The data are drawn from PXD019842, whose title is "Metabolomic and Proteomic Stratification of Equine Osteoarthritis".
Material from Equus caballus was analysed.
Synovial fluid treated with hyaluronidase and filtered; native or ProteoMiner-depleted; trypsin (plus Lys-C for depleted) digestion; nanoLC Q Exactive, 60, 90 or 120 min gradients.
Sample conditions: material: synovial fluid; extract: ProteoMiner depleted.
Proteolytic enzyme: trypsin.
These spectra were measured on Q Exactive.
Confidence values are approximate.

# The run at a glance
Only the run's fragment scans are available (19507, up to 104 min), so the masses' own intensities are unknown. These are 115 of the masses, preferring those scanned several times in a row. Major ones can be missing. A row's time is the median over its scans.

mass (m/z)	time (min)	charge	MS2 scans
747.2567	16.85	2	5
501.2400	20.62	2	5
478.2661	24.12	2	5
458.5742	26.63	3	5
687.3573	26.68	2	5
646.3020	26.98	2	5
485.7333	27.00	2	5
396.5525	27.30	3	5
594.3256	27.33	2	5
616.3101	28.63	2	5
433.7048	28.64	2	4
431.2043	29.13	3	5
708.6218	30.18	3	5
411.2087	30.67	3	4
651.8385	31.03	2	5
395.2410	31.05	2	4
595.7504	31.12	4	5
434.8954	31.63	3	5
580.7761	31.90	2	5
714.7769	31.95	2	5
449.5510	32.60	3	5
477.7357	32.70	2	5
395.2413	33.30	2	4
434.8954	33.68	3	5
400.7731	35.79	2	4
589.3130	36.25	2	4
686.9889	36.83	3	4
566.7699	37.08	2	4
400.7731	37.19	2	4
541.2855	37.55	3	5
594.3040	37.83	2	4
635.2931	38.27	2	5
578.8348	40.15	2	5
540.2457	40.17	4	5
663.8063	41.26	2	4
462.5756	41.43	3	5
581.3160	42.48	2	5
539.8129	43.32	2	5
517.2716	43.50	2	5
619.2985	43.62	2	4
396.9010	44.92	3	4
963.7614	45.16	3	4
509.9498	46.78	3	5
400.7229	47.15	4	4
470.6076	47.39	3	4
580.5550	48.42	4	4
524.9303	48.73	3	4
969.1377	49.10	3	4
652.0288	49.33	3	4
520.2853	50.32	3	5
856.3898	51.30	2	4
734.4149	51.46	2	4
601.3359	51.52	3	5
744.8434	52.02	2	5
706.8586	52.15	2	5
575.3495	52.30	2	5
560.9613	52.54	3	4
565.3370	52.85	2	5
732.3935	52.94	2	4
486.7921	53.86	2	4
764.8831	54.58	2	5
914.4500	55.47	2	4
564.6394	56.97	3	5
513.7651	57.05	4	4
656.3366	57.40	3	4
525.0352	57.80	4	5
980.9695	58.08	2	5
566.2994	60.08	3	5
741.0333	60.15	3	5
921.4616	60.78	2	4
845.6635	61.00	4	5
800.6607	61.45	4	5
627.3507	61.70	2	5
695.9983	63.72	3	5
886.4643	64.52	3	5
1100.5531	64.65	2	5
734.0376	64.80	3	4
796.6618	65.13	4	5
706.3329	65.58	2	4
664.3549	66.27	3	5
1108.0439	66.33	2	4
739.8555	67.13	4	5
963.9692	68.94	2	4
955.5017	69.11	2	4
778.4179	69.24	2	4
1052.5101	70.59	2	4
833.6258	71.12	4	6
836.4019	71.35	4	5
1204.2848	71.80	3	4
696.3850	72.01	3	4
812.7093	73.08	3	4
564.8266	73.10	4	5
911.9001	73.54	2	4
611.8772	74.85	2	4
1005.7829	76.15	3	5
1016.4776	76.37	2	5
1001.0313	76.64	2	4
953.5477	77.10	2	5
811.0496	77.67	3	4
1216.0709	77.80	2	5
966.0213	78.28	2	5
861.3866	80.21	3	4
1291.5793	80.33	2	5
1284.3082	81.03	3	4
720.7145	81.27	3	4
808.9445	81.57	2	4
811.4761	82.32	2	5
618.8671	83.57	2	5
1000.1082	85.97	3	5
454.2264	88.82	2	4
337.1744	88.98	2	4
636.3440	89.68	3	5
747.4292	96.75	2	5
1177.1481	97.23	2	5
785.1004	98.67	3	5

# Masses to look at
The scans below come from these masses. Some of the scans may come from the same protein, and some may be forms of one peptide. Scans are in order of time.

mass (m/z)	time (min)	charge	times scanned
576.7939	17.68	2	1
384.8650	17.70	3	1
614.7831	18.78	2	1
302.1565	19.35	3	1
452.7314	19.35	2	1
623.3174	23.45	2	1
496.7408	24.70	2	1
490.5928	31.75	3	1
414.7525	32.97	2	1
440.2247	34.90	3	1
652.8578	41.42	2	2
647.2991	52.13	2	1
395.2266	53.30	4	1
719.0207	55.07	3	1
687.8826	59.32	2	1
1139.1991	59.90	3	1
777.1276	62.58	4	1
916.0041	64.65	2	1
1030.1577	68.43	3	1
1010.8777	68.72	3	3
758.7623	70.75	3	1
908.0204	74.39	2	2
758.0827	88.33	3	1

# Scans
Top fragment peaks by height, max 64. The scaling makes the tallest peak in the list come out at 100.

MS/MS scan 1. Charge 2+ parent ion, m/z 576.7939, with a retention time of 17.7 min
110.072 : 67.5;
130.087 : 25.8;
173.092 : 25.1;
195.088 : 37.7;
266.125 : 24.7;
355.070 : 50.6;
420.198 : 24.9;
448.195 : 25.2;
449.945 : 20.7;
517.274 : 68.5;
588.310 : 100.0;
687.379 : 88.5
Fragment ions: 110.072 (H immonium), 173.092 (a2), 195.088 (int. GH), 266.125 (int. AGH), 448.195 (b5-H2O), 517.274 (y5), 588.310 (y6), 687.379 (y7)
Proposed peptide: EAAGHVAPTGSR (highly likely)
From: Perilipin-4 (PLIN4, A0A3Q2LFC7)

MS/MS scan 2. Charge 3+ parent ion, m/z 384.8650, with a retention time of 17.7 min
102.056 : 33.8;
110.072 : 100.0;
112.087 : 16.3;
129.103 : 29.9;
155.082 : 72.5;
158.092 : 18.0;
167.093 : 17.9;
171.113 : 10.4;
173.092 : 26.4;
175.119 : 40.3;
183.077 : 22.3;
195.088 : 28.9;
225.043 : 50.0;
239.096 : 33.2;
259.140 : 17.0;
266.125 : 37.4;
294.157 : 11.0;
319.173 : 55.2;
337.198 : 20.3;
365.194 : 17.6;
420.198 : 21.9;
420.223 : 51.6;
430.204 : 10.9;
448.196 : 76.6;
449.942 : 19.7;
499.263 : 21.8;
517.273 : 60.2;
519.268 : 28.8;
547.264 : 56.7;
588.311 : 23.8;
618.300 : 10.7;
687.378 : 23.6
The same neutral mass as scan 1, in a different charge state and at about the same time. The peaks in common include that scan's y5, y6 and y7.
Fragment ions: 102.056 (a1), 110.072 (H immonium), 112.087 (R-NH3 immonium), 158.092 (y1-NH3), 167.093 (int. GH-CO), 171.113 (int. VA), 173.092 (a2), 175.119 (y1), 183.077 (b2-H2O), 195.088 (int. GH), 259.140 (y5 2+), 266.125 (int. AGH), 294.157 (int. GHV), 319.173 (y3), 365.194 (int. AGHV), 420.223 (y4), 448.196 (b5-H2O), 499.263 (y5-H2O), 517.273 (y5), 547.264 (b6-H2O), 588.311 (y6), 618.300 (b7-H2O), 687.378 (y7)
Proposed peptide: EAAGHVAPTGSR (almost certain)
From: Perilipin-4 (PLIN4, A0A3Q2LFC7)

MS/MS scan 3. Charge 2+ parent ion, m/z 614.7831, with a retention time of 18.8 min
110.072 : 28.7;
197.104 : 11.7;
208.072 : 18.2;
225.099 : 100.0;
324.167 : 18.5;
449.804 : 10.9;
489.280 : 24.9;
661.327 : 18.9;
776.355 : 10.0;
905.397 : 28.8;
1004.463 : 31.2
Fragment ions: 110.072 (H immonium), 197.104 (a2), 225.099 (b2), 324.167 (b3), 489.280 (y5), 661.327 (y7), 776.355 (y8), 905.397 (y9), 1004.463 (y10)
Proposed peptide: SHVEDGDVAGSR (highly likely)
From: Ribosome-binding protein 1 (RRBP1, F7D6P8)

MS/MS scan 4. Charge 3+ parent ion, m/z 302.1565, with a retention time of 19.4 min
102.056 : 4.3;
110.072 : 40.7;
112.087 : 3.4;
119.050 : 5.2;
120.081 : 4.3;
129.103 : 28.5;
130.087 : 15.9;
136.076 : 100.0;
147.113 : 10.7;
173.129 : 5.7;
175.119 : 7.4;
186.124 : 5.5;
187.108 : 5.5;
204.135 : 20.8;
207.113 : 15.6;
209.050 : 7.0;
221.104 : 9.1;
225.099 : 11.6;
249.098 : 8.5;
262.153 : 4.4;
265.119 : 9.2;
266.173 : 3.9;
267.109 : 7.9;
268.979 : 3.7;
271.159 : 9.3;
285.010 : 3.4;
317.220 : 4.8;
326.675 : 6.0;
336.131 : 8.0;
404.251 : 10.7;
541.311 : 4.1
Fragment ions: 102.056 (E immonium), 110.072 (H immonium), 129.103 (y1-H2O), 130.087 (y1-NH3), 136.076 (Y immonium), 147.113 (y1), 186.124 (y2-H2O), 187.108 (y2-NH3), 204.135 (y2), 207.113 (a2), 225.099 (int. HS), 249.098 (int. EH-H2O), 262.153 (y5-H2O 2+), 267.109 (int. EH), 271.159 (y5 2+), 317.220 (y3), 326.675 (y6-H2O 2+), 404.251 (y4), 541.311 (y5)
Proposed peptide: AYEHSLGK (almost certain)
From: Perilipin 3 (PLIN3, A0A9L0SRM1)

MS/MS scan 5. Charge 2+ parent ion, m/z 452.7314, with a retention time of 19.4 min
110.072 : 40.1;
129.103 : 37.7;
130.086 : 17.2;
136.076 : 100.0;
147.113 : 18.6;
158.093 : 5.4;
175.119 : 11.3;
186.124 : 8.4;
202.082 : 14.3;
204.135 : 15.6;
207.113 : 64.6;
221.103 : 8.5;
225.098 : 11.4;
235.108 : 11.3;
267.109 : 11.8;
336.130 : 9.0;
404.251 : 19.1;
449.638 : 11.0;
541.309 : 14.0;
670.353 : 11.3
Same neutral mass as scan 4, at another charge and at about the same time. Recurring here: scan 4's y1, y2, y4 and y5.
Fragment ions: 110.072 (H immonium), 129.103 (y1-H2O), 130.086 (y1-NH3), 136.076 (Y immonium), 147.113 (y1), 186.124 (y2-H2O), 204.135 (y2), 207.113 (a2), 225.098 (int. HS), 235.108 (b2), 267.109 (int. EH), 404.251 (y4), 541.309 (y5), 670.353 (y6)
Proposed peptide: AYEHSLGK (almost certain)
From: Perilipin 3 (PLIN3, A0A9L0SRM1)

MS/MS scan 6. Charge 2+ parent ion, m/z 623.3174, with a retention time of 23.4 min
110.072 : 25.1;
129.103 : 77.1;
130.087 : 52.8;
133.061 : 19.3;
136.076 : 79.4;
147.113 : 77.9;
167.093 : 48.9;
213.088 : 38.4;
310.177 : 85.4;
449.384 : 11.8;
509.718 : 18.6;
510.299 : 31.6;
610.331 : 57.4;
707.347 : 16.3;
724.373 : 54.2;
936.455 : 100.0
Fragment ions: 129.103 (y1-H2O), 130.087 (y1-NH3), 136.076 (Y immonium), 147.113 (y1), 213.088 (int. PD), 310.177 (y2), 610.331 (b5), 707.347 (b6-NH3), 724.373 (b6), 936.455 (b8)
Proposed peptide: PRQIDNPDYK (highly likely)
From: Calreticulin (A0A9L0RBQ7)

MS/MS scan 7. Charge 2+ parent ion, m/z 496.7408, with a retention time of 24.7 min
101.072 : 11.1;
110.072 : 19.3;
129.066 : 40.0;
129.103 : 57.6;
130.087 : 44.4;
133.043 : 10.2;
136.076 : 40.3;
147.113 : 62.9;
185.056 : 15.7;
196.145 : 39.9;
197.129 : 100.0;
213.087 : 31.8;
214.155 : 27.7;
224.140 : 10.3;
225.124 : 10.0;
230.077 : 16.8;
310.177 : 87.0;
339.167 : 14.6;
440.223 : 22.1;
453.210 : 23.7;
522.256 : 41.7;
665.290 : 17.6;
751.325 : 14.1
Fragment ions: 101.072 (a1), 129.103 (y1-H2O), 130.087 (y1-NH3), 136.076 (Y immonium), 147.113 (y1), 213.087 (int. PD), 214.155 (a2), 224.140 (b2-H2O), 225.124 (b2-NH3), 230.077 (int. DN), 310.177 (y2), 339.167 (b3-H2O), 453.210 (b4-H2O), 522.256 (y4), 665.290 (b6-H2O), 751.325 (y6)
Proposed peptide: QIDNPDYK (almost certain)
From: Calreticulin (A0A9L0RBQ7)

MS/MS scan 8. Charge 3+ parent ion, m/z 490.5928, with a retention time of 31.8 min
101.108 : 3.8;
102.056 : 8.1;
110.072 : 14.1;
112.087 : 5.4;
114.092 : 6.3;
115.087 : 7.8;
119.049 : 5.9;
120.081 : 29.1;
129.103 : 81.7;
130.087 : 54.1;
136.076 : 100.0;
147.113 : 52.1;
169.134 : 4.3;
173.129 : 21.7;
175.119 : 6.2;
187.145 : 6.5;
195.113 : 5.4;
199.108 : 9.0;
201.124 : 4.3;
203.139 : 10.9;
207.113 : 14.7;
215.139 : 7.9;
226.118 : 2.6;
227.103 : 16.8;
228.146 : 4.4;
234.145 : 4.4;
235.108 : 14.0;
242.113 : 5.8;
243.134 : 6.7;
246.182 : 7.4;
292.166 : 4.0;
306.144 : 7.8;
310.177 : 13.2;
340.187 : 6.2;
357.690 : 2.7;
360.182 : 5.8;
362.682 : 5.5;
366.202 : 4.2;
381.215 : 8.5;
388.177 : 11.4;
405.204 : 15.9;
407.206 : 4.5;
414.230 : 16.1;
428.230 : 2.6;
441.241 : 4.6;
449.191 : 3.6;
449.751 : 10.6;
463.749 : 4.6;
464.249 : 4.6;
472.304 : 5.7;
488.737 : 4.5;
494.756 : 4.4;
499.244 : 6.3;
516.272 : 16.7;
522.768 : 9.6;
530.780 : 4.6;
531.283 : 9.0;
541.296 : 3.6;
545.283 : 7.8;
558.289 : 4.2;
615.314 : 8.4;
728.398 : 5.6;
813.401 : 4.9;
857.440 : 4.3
Fragment ions: 101.108 (K immonium), 102.056 (E immonium), 112.087 (R-NH3 immonium), 129.103 (y1-H2O), 130.087 (y1-NH3), 136.076 (Y immonium), 147.113 (y1), 199.108 (int. PE-CO), 207.113 (int. AY-CO), 215.139 (int. EI-CO), 227.103 (int. PE), 228.146 (b2), 235.108 (int. AY), 243.134 (int. EI), 292.166 (y2-H2O), 306.144 (int. AYA), 310.177 (y2), 340.187 (int. PEI), 360.182 (a3), 362.682 (b6-H2O 2+), 381.215 (y3), 388.177 (b3), 428.230 (b7 2+), 463.749 (b8 2+), 464.249 (b8 2+ isotope), 499.244 (b4-NH3), 516.272 (b4), 545.283 (b9 2+), 615.314 (y5), 728.398 (y6), 857.440 (y7)
Proposed peptide: RAC[Carbamidomethyl]KPEIAYAYK (almost certain)
From: Complement C5 (C5, A0A9L0RMF3)

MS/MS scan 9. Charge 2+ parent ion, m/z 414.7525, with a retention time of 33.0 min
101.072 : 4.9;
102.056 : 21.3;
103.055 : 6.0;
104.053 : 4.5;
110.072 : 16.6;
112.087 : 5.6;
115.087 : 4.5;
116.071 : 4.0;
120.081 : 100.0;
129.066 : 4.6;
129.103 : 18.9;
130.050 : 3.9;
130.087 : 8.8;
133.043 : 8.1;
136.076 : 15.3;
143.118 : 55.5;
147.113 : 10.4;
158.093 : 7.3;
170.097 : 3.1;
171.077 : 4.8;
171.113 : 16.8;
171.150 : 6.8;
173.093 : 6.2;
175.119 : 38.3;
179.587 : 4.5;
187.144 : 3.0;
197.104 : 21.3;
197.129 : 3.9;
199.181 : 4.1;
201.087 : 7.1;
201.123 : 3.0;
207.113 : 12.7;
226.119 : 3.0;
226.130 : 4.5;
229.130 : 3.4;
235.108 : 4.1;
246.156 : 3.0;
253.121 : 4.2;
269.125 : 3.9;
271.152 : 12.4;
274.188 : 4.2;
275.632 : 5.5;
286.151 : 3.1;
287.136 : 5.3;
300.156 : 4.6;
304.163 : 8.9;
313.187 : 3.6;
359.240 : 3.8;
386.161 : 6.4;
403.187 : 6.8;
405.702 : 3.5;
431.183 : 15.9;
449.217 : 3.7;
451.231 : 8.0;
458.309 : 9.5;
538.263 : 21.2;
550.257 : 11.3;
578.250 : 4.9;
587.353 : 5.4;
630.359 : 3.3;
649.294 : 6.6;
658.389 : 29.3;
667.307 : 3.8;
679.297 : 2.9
Fragment ions: 102.056 (E immonium), 112.087 (R-NH3 immonium), 143.118 (a2), 158.093 (y1-NH3), 171.113 (b2), 175.119 (y1), 229.130 (y2-NH3), 246.156 (y2), 300.156 (int. VAE), 359.240 (y3), 458.309 (y4), 587.353 (y5), 658.389 (y6)
Proposed peptide: AVAEVLAR (almost certain)
From: Endophilin-A2 (SH3GL1, A0A3Q2H1S2)

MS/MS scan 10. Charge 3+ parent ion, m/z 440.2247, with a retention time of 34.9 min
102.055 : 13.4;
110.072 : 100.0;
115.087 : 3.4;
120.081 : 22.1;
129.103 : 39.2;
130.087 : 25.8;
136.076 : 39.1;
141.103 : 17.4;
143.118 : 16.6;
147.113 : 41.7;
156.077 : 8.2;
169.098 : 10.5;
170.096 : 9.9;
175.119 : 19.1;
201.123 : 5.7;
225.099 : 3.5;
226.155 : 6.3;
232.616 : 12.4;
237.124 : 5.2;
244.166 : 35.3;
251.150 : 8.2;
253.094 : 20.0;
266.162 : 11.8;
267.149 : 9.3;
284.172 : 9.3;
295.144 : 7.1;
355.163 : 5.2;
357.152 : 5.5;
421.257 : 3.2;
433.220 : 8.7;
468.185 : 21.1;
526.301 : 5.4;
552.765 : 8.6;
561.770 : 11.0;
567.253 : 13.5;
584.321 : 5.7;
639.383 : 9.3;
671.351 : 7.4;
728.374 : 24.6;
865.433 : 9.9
Fragment ions: 110.072 (H immonium), 120.081 (F immonium), 136.076 (Y immonium), 141.103 (int. PA-CO), 169.098 (int. PA), 175.119 (y1), 355.163 (int. PAAD), 421.257 (y3), 433.220 (y7 2+), 552.765 (y10-H2O 2+), 561.770 (y10 2+), 584.321 (y4), 671.351 (y5), 728.374 (y6), 865.433 (y7)
Proposed peptide: VPAADHGSYFVR (almost certain)
From: Perilipin-4 (PLIN4, A0A3Q2LFC7)
Likely co-fragmented peptide: HDSQVLIELHK/3 at m/z 440.24, with 147.113 (y1), 253.094 (b2), 284.172 (y2), 468.185 (b4), 526.301 (y4), 567.253 (b5), 639.383 (y5)

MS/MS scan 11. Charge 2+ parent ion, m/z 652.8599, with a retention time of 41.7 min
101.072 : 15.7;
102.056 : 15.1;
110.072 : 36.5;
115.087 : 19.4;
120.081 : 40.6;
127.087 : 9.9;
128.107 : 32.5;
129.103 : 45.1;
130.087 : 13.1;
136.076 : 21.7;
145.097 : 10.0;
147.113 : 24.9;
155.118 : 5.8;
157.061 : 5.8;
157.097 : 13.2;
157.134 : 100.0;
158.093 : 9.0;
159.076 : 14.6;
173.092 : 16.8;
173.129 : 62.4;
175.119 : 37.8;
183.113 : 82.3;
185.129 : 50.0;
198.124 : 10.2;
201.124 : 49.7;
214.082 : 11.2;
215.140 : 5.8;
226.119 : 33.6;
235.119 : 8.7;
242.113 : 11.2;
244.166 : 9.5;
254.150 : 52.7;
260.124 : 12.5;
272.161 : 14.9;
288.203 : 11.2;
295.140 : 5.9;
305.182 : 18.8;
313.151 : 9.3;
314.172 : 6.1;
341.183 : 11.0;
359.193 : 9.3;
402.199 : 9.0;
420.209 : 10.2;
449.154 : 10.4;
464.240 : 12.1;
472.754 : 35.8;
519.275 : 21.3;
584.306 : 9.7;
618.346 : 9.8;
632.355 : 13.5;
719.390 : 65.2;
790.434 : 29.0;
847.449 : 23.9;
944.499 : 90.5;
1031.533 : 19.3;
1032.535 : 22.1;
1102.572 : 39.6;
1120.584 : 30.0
Fragment ions: 129.103 (y1-H2O), 130.087 (y1-NH3), 147.113 (y1), 157.134 (a2), 185.129 (b2), 201.124 (y2-NH3), 244.166 (a3), 254.150 (b3-H2O), 272.161 (b3), 305.182 (y3), 314.172 (int. VVD), 341.183 (b4-H2O), 359.193 (b4), 402.199 (y4-H2O), 420.209 (y4), 519.275 (y5), 618.346 (y6), 719.390 (y7), 790.434 (y8), 1102.572 (y12-H2O), 1120.584 (y12)
Proposed peptide: AISSGVATVVDSAK (almost certain)
From: Perilipin-4 (PLIN4, A0A3Q2LFC7)

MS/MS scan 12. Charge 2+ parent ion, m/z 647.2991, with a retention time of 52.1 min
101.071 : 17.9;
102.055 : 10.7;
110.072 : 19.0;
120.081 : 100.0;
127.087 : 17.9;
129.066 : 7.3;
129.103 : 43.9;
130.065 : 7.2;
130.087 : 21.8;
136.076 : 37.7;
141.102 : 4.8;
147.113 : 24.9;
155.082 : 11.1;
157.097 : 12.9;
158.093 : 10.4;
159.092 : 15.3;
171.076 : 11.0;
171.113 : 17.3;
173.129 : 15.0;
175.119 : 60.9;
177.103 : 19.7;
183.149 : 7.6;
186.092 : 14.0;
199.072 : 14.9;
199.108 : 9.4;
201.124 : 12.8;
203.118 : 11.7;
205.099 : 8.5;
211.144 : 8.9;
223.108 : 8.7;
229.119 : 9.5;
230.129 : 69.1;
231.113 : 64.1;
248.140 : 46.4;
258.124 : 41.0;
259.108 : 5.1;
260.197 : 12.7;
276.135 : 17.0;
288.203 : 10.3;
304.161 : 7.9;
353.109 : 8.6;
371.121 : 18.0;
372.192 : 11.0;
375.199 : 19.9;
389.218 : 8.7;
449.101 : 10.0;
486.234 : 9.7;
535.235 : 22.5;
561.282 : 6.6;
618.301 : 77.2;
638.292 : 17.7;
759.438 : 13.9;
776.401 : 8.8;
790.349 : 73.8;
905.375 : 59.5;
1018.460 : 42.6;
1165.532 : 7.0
Fragment ions: 101.071 (a1), 102.055 (E immonium), 120.081 (F immonium), 158.093 (y1-NH3), 159.092 (W immonium), 175.119 (y1), 201.124 (int. LD-CO), 229.119 (int. LD), 248.140 (a2), 258.124 (b2-H2O), 259.108 (b2-NH3), 276.135 (b2), 304.161 (y2), 372.192 (b3-NH3), 375.199 (y3), 389.218 (b3), 486.234 (b4-H2O), 561.282 (y4), 618.301 (y5), 638.292 (parent-H2O 2+), 790.349 (y7), 905.375 (y8), 1018.460 (y9), 1165.532 (y10)
Proposed peptide: QFLDGDGWAER (almost certain)
From: Calreticulin (A0A9L0RBQ7)

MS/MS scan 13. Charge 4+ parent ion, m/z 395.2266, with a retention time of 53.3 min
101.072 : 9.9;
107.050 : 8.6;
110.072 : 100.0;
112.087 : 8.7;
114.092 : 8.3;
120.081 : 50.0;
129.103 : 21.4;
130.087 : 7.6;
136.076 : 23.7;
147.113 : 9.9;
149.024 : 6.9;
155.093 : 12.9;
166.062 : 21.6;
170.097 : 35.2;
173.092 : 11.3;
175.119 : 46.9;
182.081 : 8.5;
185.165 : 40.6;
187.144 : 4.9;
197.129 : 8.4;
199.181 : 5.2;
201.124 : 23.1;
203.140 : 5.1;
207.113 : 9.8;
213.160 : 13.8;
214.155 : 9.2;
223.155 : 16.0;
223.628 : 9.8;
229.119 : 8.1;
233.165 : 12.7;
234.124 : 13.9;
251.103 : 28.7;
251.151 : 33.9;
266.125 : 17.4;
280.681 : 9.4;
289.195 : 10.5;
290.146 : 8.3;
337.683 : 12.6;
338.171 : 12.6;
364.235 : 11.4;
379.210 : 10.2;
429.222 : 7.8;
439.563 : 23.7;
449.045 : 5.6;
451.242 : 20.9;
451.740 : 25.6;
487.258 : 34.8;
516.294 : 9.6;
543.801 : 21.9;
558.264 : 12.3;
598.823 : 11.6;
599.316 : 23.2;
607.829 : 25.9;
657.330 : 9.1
Fragment ions: 101.072 (Q immonium), 110.072 (H immonium), 112.087 (R-NH3 immonium), 175.119 (y1), 185.165 (int. LV-CO), 199.181 (a2), 201.124 (int. DL-CO), 213.160 (int. LV), 223.155 (int. LH-CO), 223.628 (y3 2+), 229.119 (int. DL), 251.151 (int. LH), 266.125 (int. HQ), 290.146 (y2), 337.683 (y5 2+), 364.235 (b3), 379.210 (int. LHQ), 429.222 (y3-NH3), 451.242 (y11 3+), 451.740 (y7 2+), 487.258 (y8 2+), 543.801 (y9 2+), 558.264 (y4-NH3), 598.823 (y10-H2O 2+), 599.316 (y10-NH3 2+), 607.829 (y10 2+), 657.330 (y5-NH3)
Proposed peptide: LLHQLADLVERDR (almost certain)
From: Retinaldehyde dehydrogenase 3 (ALDH1A3, A0A9L0SS01)

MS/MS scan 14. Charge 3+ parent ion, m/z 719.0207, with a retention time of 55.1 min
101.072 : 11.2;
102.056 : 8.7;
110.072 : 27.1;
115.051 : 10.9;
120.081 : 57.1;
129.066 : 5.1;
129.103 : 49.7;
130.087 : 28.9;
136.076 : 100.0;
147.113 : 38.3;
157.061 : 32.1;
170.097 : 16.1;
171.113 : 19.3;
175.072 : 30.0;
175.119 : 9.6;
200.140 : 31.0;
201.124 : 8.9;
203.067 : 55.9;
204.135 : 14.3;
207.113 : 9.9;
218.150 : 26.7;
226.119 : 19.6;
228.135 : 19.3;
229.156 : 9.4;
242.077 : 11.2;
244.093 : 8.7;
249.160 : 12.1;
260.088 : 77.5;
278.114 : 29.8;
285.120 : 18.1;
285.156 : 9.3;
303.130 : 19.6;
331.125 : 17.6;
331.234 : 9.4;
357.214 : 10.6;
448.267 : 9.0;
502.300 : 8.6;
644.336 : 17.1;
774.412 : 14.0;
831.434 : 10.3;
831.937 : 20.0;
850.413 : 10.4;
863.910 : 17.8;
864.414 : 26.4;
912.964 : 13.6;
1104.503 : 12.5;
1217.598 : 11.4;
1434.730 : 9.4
Fragment ions: 101.072 (int. GA-CO), 102.056 (E immonium), 120.081 (F immonium), 129.066 (int. GA), 129.103 (y1-H2O), 130.087 (y1-NH3), 136.076 (Y immonium), 147.113 (y1), 171.113 (int. IG), 175.072 (a2), 200.140 (y2-H2O), 201.124 (y2-NH3), 203.067 (b2), 218.150 (y2), 228.135 (int. NI), 242.077 (b3-H2O), 244.093 (int. DGA), 260.088 (b3), 278.114 (int. YN), 285.156 (int. IGN), 303.130 (a4), 331.125 (b4), 331.234 (y3), 502.300 (y5), 644.336 (y12 2+), 774.412 (y14 2+), 831.434 (y15 2+), 831.937 (y15 2+ isotope), 912.964 (y16 2+), 1434.730 (y13)
Proposed peptide: SDGAYNIFANDRESIGNLAK (almost certain)
From: Nidogen-1 (NID1, F6XH19)

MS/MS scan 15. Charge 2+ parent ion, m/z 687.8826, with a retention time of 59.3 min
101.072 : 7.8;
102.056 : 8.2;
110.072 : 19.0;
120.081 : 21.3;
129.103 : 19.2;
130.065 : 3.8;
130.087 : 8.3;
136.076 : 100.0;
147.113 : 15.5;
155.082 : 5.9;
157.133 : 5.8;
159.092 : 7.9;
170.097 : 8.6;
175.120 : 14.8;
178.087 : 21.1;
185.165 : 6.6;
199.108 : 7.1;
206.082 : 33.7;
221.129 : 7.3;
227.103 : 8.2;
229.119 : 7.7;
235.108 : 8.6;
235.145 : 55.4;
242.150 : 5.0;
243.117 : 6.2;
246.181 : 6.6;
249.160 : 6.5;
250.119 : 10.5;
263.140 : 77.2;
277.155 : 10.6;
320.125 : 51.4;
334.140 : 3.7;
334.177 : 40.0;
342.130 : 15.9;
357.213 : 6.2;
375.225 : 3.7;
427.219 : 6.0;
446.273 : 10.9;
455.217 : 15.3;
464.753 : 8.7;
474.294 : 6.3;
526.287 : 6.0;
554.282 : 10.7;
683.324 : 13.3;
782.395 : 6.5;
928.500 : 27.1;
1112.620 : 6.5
Fragment ions: 102.056 (E immonium), 129.103 (y1-H2O), 130.087 (y1-NH3), 136.076 (Y immonium), 147.113 (y1), 199.108 (int. PE-CO), 227.103 (int. PE), 229.119 (int. DL), 235.108 (int. YA), 235.145 (a2), 246.181 (y2), 263.140 (b2), 334.177 (b3), 342.130 (int. PED), 357.213 (y3-H2O), 375.225 (y3), 455.217 (int. LPED), 464.753 (y8 2+), 474.294 (y4), 554.282 (int. PEDLV), 683.324 (int. PEDLVE), 928.500 (y8), 1112.620 (y10)
Proposed peptide: VYALPEDLVEVK (almost certain)
From: Plastin-3 (PLS3, F7AGA5)

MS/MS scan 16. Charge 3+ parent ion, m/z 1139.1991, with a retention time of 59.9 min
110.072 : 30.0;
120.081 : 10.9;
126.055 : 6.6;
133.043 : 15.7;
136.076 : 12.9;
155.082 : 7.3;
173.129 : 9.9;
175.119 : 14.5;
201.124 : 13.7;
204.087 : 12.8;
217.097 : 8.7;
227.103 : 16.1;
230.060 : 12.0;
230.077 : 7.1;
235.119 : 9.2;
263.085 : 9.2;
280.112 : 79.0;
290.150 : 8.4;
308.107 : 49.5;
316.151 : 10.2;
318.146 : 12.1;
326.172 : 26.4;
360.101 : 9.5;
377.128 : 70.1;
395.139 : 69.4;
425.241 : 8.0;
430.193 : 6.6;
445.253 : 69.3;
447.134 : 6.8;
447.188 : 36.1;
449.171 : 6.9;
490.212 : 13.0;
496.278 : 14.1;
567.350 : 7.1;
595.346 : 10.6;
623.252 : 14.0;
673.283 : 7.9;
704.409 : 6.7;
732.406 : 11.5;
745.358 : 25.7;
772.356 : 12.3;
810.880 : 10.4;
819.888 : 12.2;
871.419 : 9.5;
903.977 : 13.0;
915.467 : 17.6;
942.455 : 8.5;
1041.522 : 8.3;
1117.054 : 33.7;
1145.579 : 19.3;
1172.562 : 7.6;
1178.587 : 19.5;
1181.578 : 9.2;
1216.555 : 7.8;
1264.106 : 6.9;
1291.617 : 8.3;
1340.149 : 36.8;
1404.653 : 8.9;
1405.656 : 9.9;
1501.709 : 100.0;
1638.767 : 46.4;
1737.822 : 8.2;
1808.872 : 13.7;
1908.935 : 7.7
Fragment ions: 110.072 (H immonium), 120.081 (F immonium), 133.043 (a1), 136.076 (Y immonium), 155.082 (int. PG), 173.129 (int. SI-CO), 175.119 (y1), 201.124 (int. SI), 227.103 (int. EP), 230.077 (int. DN), 235.119 (int. HP), 280.112 (a2), 308.107 (b2), 316.151 (int. SID), 318.146 (int. PGY), 326.172 (int. PEV), 377.128 (b3-H2O), 395.139 (b3), 425.241 (int. PEVV), 430.193 (int. SIDN), 445.253 (y4), 447.188 (int. PGYE), 490.212 (b4-H2O), 496.278 (int. PEVVA), 595.346 (int. PEVVAV), 623.252 (b5), 673.283 (int. PGYEPE), 745.358 (y8), 810.880 (y17-H2O 2+), 819.888 (y17 2+), 915.467 (y10), 1117.054 (y23 2+), 1145.579 (y12), 1181.578 (y24 2+), 1291.617 (y26 2+), 1340.149 (y27 2+), 1404.653 (y15), 1405.656 (y15 isotope), 1501.709 (y16), 1638.767 (y17), 1737.822 (y18), 1808.872 (y19)
Proposed peptide: C[Carbamidomethyl]FSIDNPGYEPEVVAVHPSGDMVAVGGADGNVR (almost certain)
From: WD repeat-containing protein 1 (WDR1, F6Z8W0)

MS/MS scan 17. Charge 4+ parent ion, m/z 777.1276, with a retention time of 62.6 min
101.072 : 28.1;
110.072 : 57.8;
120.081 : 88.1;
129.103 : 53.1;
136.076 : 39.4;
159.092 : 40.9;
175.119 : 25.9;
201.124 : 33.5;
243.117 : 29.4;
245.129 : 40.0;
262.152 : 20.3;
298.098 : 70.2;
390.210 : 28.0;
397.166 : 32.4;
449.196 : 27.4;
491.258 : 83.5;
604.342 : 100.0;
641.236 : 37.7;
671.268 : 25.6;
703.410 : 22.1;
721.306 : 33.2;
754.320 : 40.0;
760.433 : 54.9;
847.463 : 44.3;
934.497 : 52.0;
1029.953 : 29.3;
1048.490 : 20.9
Fragment ions: 101.072 (Q immonium), 110.072 (H immonium), 120.081 (F immonium), 175.119 (y1), 201.124 (int. LS), 262.152 (y2), 298.098 (b2), 390.210 (y3), 397.166 (b3), 491.258 (y4), 604.342 (y5), 641.236 (b5), 703.410 (y6), 754.320 (b6), 760.433 (y7), 847.463 (y8), 934.497 (y9), 1029.953 (b18 2+)
Proposed peptide: C[Carbamidomethyl]HVEDLQATFSGVHSFQDLSSGVLTQSR (almost certain)
From: Perilipin 3 (PLIN3, A0A9L0SRM1)

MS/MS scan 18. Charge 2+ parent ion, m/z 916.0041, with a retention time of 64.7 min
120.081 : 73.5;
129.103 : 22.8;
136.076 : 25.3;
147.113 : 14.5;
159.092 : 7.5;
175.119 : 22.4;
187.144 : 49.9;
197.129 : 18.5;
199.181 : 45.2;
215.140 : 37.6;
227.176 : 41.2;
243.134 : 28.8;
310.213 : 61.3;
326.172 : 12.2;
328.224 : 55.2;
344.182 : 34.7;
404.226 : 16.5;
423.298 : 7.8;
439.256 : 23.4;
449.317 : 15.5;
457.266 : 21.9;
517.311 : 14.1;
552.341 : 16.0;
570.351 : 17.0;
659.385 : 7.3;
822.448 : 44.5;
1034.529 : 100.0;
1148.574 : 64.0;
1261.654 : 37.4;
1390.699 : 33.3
Fragment ions: 136.076 (Y immonium), 175.119 (y1), 187.144 (int. LT-CO), 197.129 (int. LT-H2O), 199.181 (a2), 215.140 (int. LT), 227.176 (b2), 243.134 (int. IE), 310.213 (b3-H2O), 326.172 (int. TIE-H2O), 328.224 (b3), 344.182 (int. TIE), 404.226 (y3), 423.298 (b4-H2O), 457.266 (int. LTIE), 517.311 (y4), 552.341 (b5-H2O), 570.351 (b5), 659.385 (y6), 822.448 (y7), 1034.529 (y9), 1148.574 (y10), 1261.654 (y11), 1390.699 (y12)
Proposed peptide: LLTIEINPDYAAITQR (almost certain)
From: Catechol O-methyltransferase (COMT, Q5H879)

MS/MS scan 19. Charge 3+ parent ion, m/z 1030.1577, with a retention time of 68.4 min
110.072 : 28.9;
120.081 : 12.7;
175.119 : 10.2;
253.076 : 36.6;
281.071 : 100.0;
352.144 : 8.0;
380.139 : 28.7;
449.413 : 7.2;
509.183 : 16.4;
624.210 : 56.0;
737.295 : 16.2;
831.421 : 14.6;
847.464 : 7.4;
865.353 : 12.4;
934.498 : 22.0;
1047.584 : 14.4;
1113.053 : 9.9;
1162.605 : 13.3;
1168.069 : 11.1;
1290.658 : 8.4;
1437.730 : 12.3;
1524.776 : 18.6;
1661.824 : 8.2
Compared with scan 17, this peptide measures about 17.03 Da lighter. The peaks in common include scan 17's y1, y8 and y9. Moved by the same mass: scan 17's b2 to 281.071, b3 to 380.139, b5 to 624.210, b6 to 737.295.
Fragment ions: 110.072 (H immonium), 120.081 (F immonium), 175.119 (y1), 253.076 (a2), 281.071 (b2), 352.144 (a3), 380.139 (b3), 509.183 (b4), 624.210 (b5), 737.295 (b6), 831.421 (y15 2+), 847.464 (y8), 865.353 (b7), 934.498 (y9), 1047.584 (y10), 1162.605 (y11), 1168.069 (y22-NH3 2+), 1290.658 (y12), 1437.730 (y13), 1524.776 (y14), 1661.824 (y15)
Proposed peptide: C[Pyro-carbamidomethyl]HVEDLQATFSGVHSFQDLSSGVLTQSR (more likely than not)
From: Perilipin 3 (PLIN3, A0A9L0SRM1), if the peptide is right

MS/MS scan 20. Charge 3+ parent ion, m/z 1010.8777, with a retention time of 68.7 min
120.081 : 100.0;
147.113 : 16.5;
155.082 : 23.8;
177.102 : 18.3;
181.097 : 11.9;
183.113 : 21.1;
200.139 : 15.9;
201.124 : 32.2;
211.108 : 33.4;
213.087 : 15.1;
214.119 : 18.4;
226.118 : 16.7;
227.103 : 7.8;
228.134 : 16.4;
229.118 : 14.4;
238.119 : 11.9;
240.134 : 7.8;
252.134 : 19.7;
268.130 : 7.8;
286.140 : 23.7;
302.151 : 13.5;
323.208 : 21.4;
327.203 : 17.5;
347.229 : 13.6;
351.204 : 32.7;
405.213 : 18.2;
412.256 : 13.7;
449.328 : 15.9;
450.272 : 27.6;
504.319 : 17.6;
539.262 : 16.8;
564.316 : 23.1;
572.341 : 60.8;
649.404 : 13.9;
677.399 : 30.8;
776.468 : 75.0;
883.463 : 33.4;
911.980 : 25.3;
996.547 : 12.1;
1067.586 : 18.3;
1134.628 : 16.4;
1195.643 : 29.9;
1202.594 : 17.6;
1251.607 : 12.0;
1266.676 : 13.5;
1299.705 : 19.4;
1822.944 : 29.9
Fragment ions: 120.081 (F immonium), 147.113 (y1), 155.082 (int. PG), 200.139 (int. NI-CO), 201.124 (a2), 211.108 (b2-H2O), 214.119 (int. VN), 226.118 (int. PQ), 228.134 (int. NI), 229.118 (b2), 252.134 (int. PPG), 268.130 (b3-H2O), 286.140 (b3), 302.151 (int. GFP), 327.203 (int. VNI), 347.229 (y3), 351.204 (int. PPGV), 450.272 (int. PPGVV), 564.316 (int. PPGVVN), 572.341 (y5), 883.463 (y8), 911.980 (y19 2+), 996.547 (y9), 1067.586 (y10), 1195.643 (y12), 1266.676 (y13), 1299.705 (y27 2+), 1822.944 (y19)
Proposed peptide: EVGFPPGVVNIVPGFGPTAGAAISSHPQISK (highly likely)
From: Retinaldehyde dehydrogenase 3 (ALDH1A3, A0A9L0SS01)

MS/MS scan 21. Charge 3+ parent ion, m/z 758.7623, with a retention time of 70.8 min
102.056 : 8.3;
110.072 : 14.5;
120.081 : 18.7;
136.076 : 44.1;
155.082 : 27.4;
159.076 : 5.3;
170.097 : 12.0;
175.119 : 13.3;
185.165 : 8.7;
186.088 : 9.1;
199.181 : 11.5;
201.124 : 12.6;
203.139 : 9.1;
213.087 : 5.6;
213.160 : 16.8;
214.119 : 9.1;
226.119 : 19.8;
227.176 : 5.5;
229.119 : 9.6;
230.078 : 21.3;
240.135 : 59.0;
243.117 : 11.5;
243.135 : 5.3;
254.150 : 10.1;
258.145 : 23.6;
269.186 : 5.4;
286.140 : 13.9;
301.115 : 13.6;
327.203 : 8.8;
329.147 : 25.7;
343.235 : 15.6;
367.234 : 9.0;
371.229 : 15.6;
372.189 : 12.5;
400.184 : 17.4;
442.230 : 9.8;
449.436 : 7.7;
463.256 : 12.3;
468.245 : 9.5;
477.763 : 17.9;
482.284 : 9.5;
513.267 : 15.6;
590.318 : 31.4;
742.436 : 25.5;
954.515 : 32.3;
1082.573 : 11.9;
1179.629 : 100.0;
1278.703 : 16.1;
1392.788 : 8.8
Fragment ions: 110.072 (H immonium), 120.081 (F immonium), 155.082 (int. PG), 159.076 (b2), 175.119 (y1), 185.165 (int. VL-CO), 199.181 (int. LL-CO), 201.124 (int. TV), 213.087 (int. PD), 213.160 (int. VL), 214.119 (int. NV), 226.119 (int. PGA), 227.176 (int. LL), 230.078 (int. DN), 240.135 (b3-H2O), 254.150 (int. VPG), 258.145 (b3), 301.115 (int. ADN), 327.203 (int. NVI), 329.147 (int. DNV), 343.235 (a4), 367.234 (int. IVPG), 371.229 (b4), 400.184 (int. ADNV), 442.230 (int. DNVI), 477.763 (y8 2+), 482.284 (y4), 590.318 (y11 2+), 742.436 (y6), 954.515 (y8), 1082.573 (y10), 1179.629 (y11), 1278.703 (y12)
Proposed peptide: GTVLLADNVIVPGAPDFLAHVR (highly likely)
From: Catechol O-methyltransferase (COMT, Q5H879)

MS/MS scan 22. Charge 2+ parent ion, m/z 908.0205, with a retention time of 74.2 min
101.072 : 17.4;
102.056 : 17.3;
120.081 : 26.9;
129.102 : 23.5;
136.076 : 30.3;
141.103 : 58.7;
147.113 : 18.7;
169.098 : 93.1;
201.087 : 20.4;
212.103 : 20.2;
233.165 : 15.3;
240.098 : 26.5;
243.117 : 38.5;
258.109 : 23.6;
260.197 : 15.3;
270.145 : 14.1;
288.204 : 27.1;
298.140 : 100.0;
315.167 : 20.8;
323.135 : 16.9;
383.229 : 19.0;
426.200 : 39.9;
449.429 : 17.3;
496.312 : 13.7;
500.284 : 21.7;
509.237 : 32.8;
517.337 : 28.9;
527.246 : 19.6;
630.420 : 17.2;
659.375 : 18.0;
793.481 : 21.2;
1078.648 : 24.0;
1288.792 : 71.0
Fragment ions: 101.072 (Q immonium), 102.056 (E immonium), 129.102 (y1-H2O), 136.076 (Y immonium), 141.103 (a2), 147.113 (y1), 169.098 (b2), 201.087 (int. AE), 240.098 (int. EQ-H2O), 258.109 (int. EQ), 260.197 (y2), 270.145 (a3), 298.140 (b3), 383.229 (int. PLTA), 426.200 (b4), 496.312 (int. PLTAL), 509.237 (b5-H2O), 517.337 (y5), 527.246 (b5), 630.420 (y6), 659.375 (int. PLTALY), 793.481 (y7), 1078.648 (y10), 1288.792 (y12)
Proposed peptide: PAEQTPLTALYLGSLIK (almost certain)
From: Retinaldehyde dehydrogenase 3 (ALDH1A3, A0A9L0SS01)

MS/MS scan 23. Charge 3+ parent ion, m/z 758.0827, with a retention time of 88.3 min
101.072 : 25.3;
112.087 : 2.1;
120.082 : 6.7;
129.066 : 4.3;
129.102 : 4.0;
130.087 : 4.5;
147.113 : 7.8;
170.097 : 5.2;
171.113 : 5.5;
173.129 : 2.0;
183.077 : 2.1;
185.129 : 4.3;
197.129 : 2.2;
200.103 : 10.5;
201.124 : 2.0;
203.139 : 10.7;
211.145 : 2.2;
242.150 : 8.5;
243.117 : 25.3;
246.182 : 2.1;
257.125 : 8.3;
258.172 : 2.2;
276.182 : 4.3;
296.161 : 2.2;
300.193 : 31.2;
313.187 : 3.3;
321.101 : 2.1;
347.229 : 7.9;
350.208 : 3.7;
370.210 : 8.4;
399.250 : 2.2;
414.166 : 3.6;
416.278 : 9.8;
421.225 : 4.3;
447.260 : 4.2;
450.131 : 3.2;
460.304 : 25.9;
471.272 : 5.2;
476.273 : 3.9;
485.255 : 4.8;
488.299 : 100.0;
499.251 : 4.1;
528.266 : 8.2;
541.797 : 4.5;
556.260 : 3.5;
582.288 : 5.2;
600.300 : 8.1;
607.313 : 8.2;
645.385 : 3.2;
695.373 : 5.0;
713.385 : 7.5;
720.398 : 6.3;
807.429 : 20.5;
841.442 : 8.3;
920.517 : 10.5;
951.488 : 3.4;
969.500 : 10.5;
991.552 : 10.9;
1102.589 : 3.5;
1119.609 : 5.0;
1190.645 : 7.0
Fragment ions: 101.072 (Q immonium), 129.102 (y1-H2O), 130.087 (y1-NH3), 147.113 (y1), 171.113 (b2), 242.150 (b3), 246.182 (y2), 257.125 (int. GAQ), 313.187 (int. QLA), 347.229 (y3), 370.210 (b4), 476.273 (y4), 499.251 (b5), 582.288 (b6-H2O), 600.300 (b6), 607.313 (y5), 695.373 (b7-H2O), 713.385 (b7), 720.398 (y6), 807.429 (y7), 841.442 (b8), 920.517 (y8), 951.488 (b9-H2O), 969.500 (b9), 991.552 (y9), 1102.589 (y10-NH3), 1119.609 (y10), 1190.645 (y11)
Proposed peptide: LGAQETLQQLAQALSLMETVK (almost certain)
From: Perilipin 3 (PLIN3, A0A9L0SRM1)

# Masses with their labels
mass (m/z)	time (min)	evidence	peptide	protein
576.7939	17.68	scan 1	EAAGHVAPTGSR	PLIN4
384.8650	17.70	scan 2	EAAGHVAPTGSR	PLIN4
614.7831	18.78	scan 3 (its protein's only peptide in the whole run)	SHVEDGDVAGSR	RRBP1 (rests on one peptide)
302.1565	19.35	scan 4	AYEHSLGK	PLIN3
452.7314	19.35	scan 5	AYEHSLGK	PLIN3
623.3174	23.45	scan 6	PRQIDNPDYK	Calreticulin (A0A9L0RBQ7)
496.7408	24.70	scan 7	QIDNPDYK	Calreticulin (A0A9L0RBQ7)
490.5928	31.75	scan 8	RAC[Carbamidomethyl]KPEIAYAYK	Complement C5 (A0A9L0RMF3)
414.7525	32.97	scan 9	AVAEVLAR	SH3GL1
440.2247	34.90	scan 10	VPAADHGSYFVR	PLIN4
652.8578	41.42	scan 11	AISSGVATVVDSAK	PLIN4
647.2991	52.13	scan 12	QFLDGDGWAER	Calreticulin (A0A9L0RBQ7)
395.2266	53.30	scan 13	LLHQLADLVERDR	ALDH1A3
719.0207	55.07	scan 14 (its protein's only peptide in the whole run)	SDGAYNIFANDRESIGNLAK	NID1 (rests on one peptide)
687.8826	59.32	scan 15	VYALPEDLVEVK	PLS3
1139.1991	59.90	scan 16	C[Carbamidomethyl]FSIDNPGYEPEVVAVHPSGDMVAVGGADGNVR	WDR1
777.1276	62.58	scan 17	C[Carbamidomethyl]HVEDLQATFSGVHSFQDLSSGVLTQSR	PLIN3
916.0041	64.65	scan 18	LLTIEINPDYAAITQR	COMT
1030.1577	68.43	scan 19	C[Pyro-carbamidomethyl]HVEDLQATFSGVHSFQDLSSGVLTQSR (uncertain)	PLIN3, if the peptide is right
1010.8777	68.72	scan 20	EVGFPPGVVNIVPGFGPTAGAAISSHPQISK	ALDH1A3
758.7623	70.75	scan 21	GTVLLADNVIVPGAPDFLAHVR	COMT
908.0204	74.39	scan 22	PAEQTPLTALYLGSLIK	ALDH1A3
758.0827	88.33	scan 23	LGAQETLQQLAQALSLMETVK	PLIN3

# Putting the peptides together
- Scans 1, 2, 10 and 11: 3 peptides of Perilipin-4 (PLIN4, A0A3Q2LFC7). These scans cover residues 104-117, 1164-1175 and 1215-1226 of its 1405 residues.
- Scans 4, 5, 17 and 23: 3 peptides of Perilipin 3 (PLIN3, A0A9L0SRM1). These scans cover residues 356-363, 369-389 and 470-497 of its 540 residues. Scan 19 may belong here too.
- Scans 6, 7 and 12: 3 peptides of Calreticulin (A0A9L0RBQ7). These scans cover residues 26-36 and 277-286 of its 412 residues.
- Scans 13, 20 and 22: 3 peptides of Retinaldehyde dehydrogenase 3 (ALDH1A3, A0A9L0SS01). These scans cover residues 172-184 and 278-325 of its 585 residues.
- Scans 18 and 21: 2 peptides of Catechol O-methyltransferase (COMT, Q5H879). These scans cover residues 133-148 and 210-231 of its 269 residues.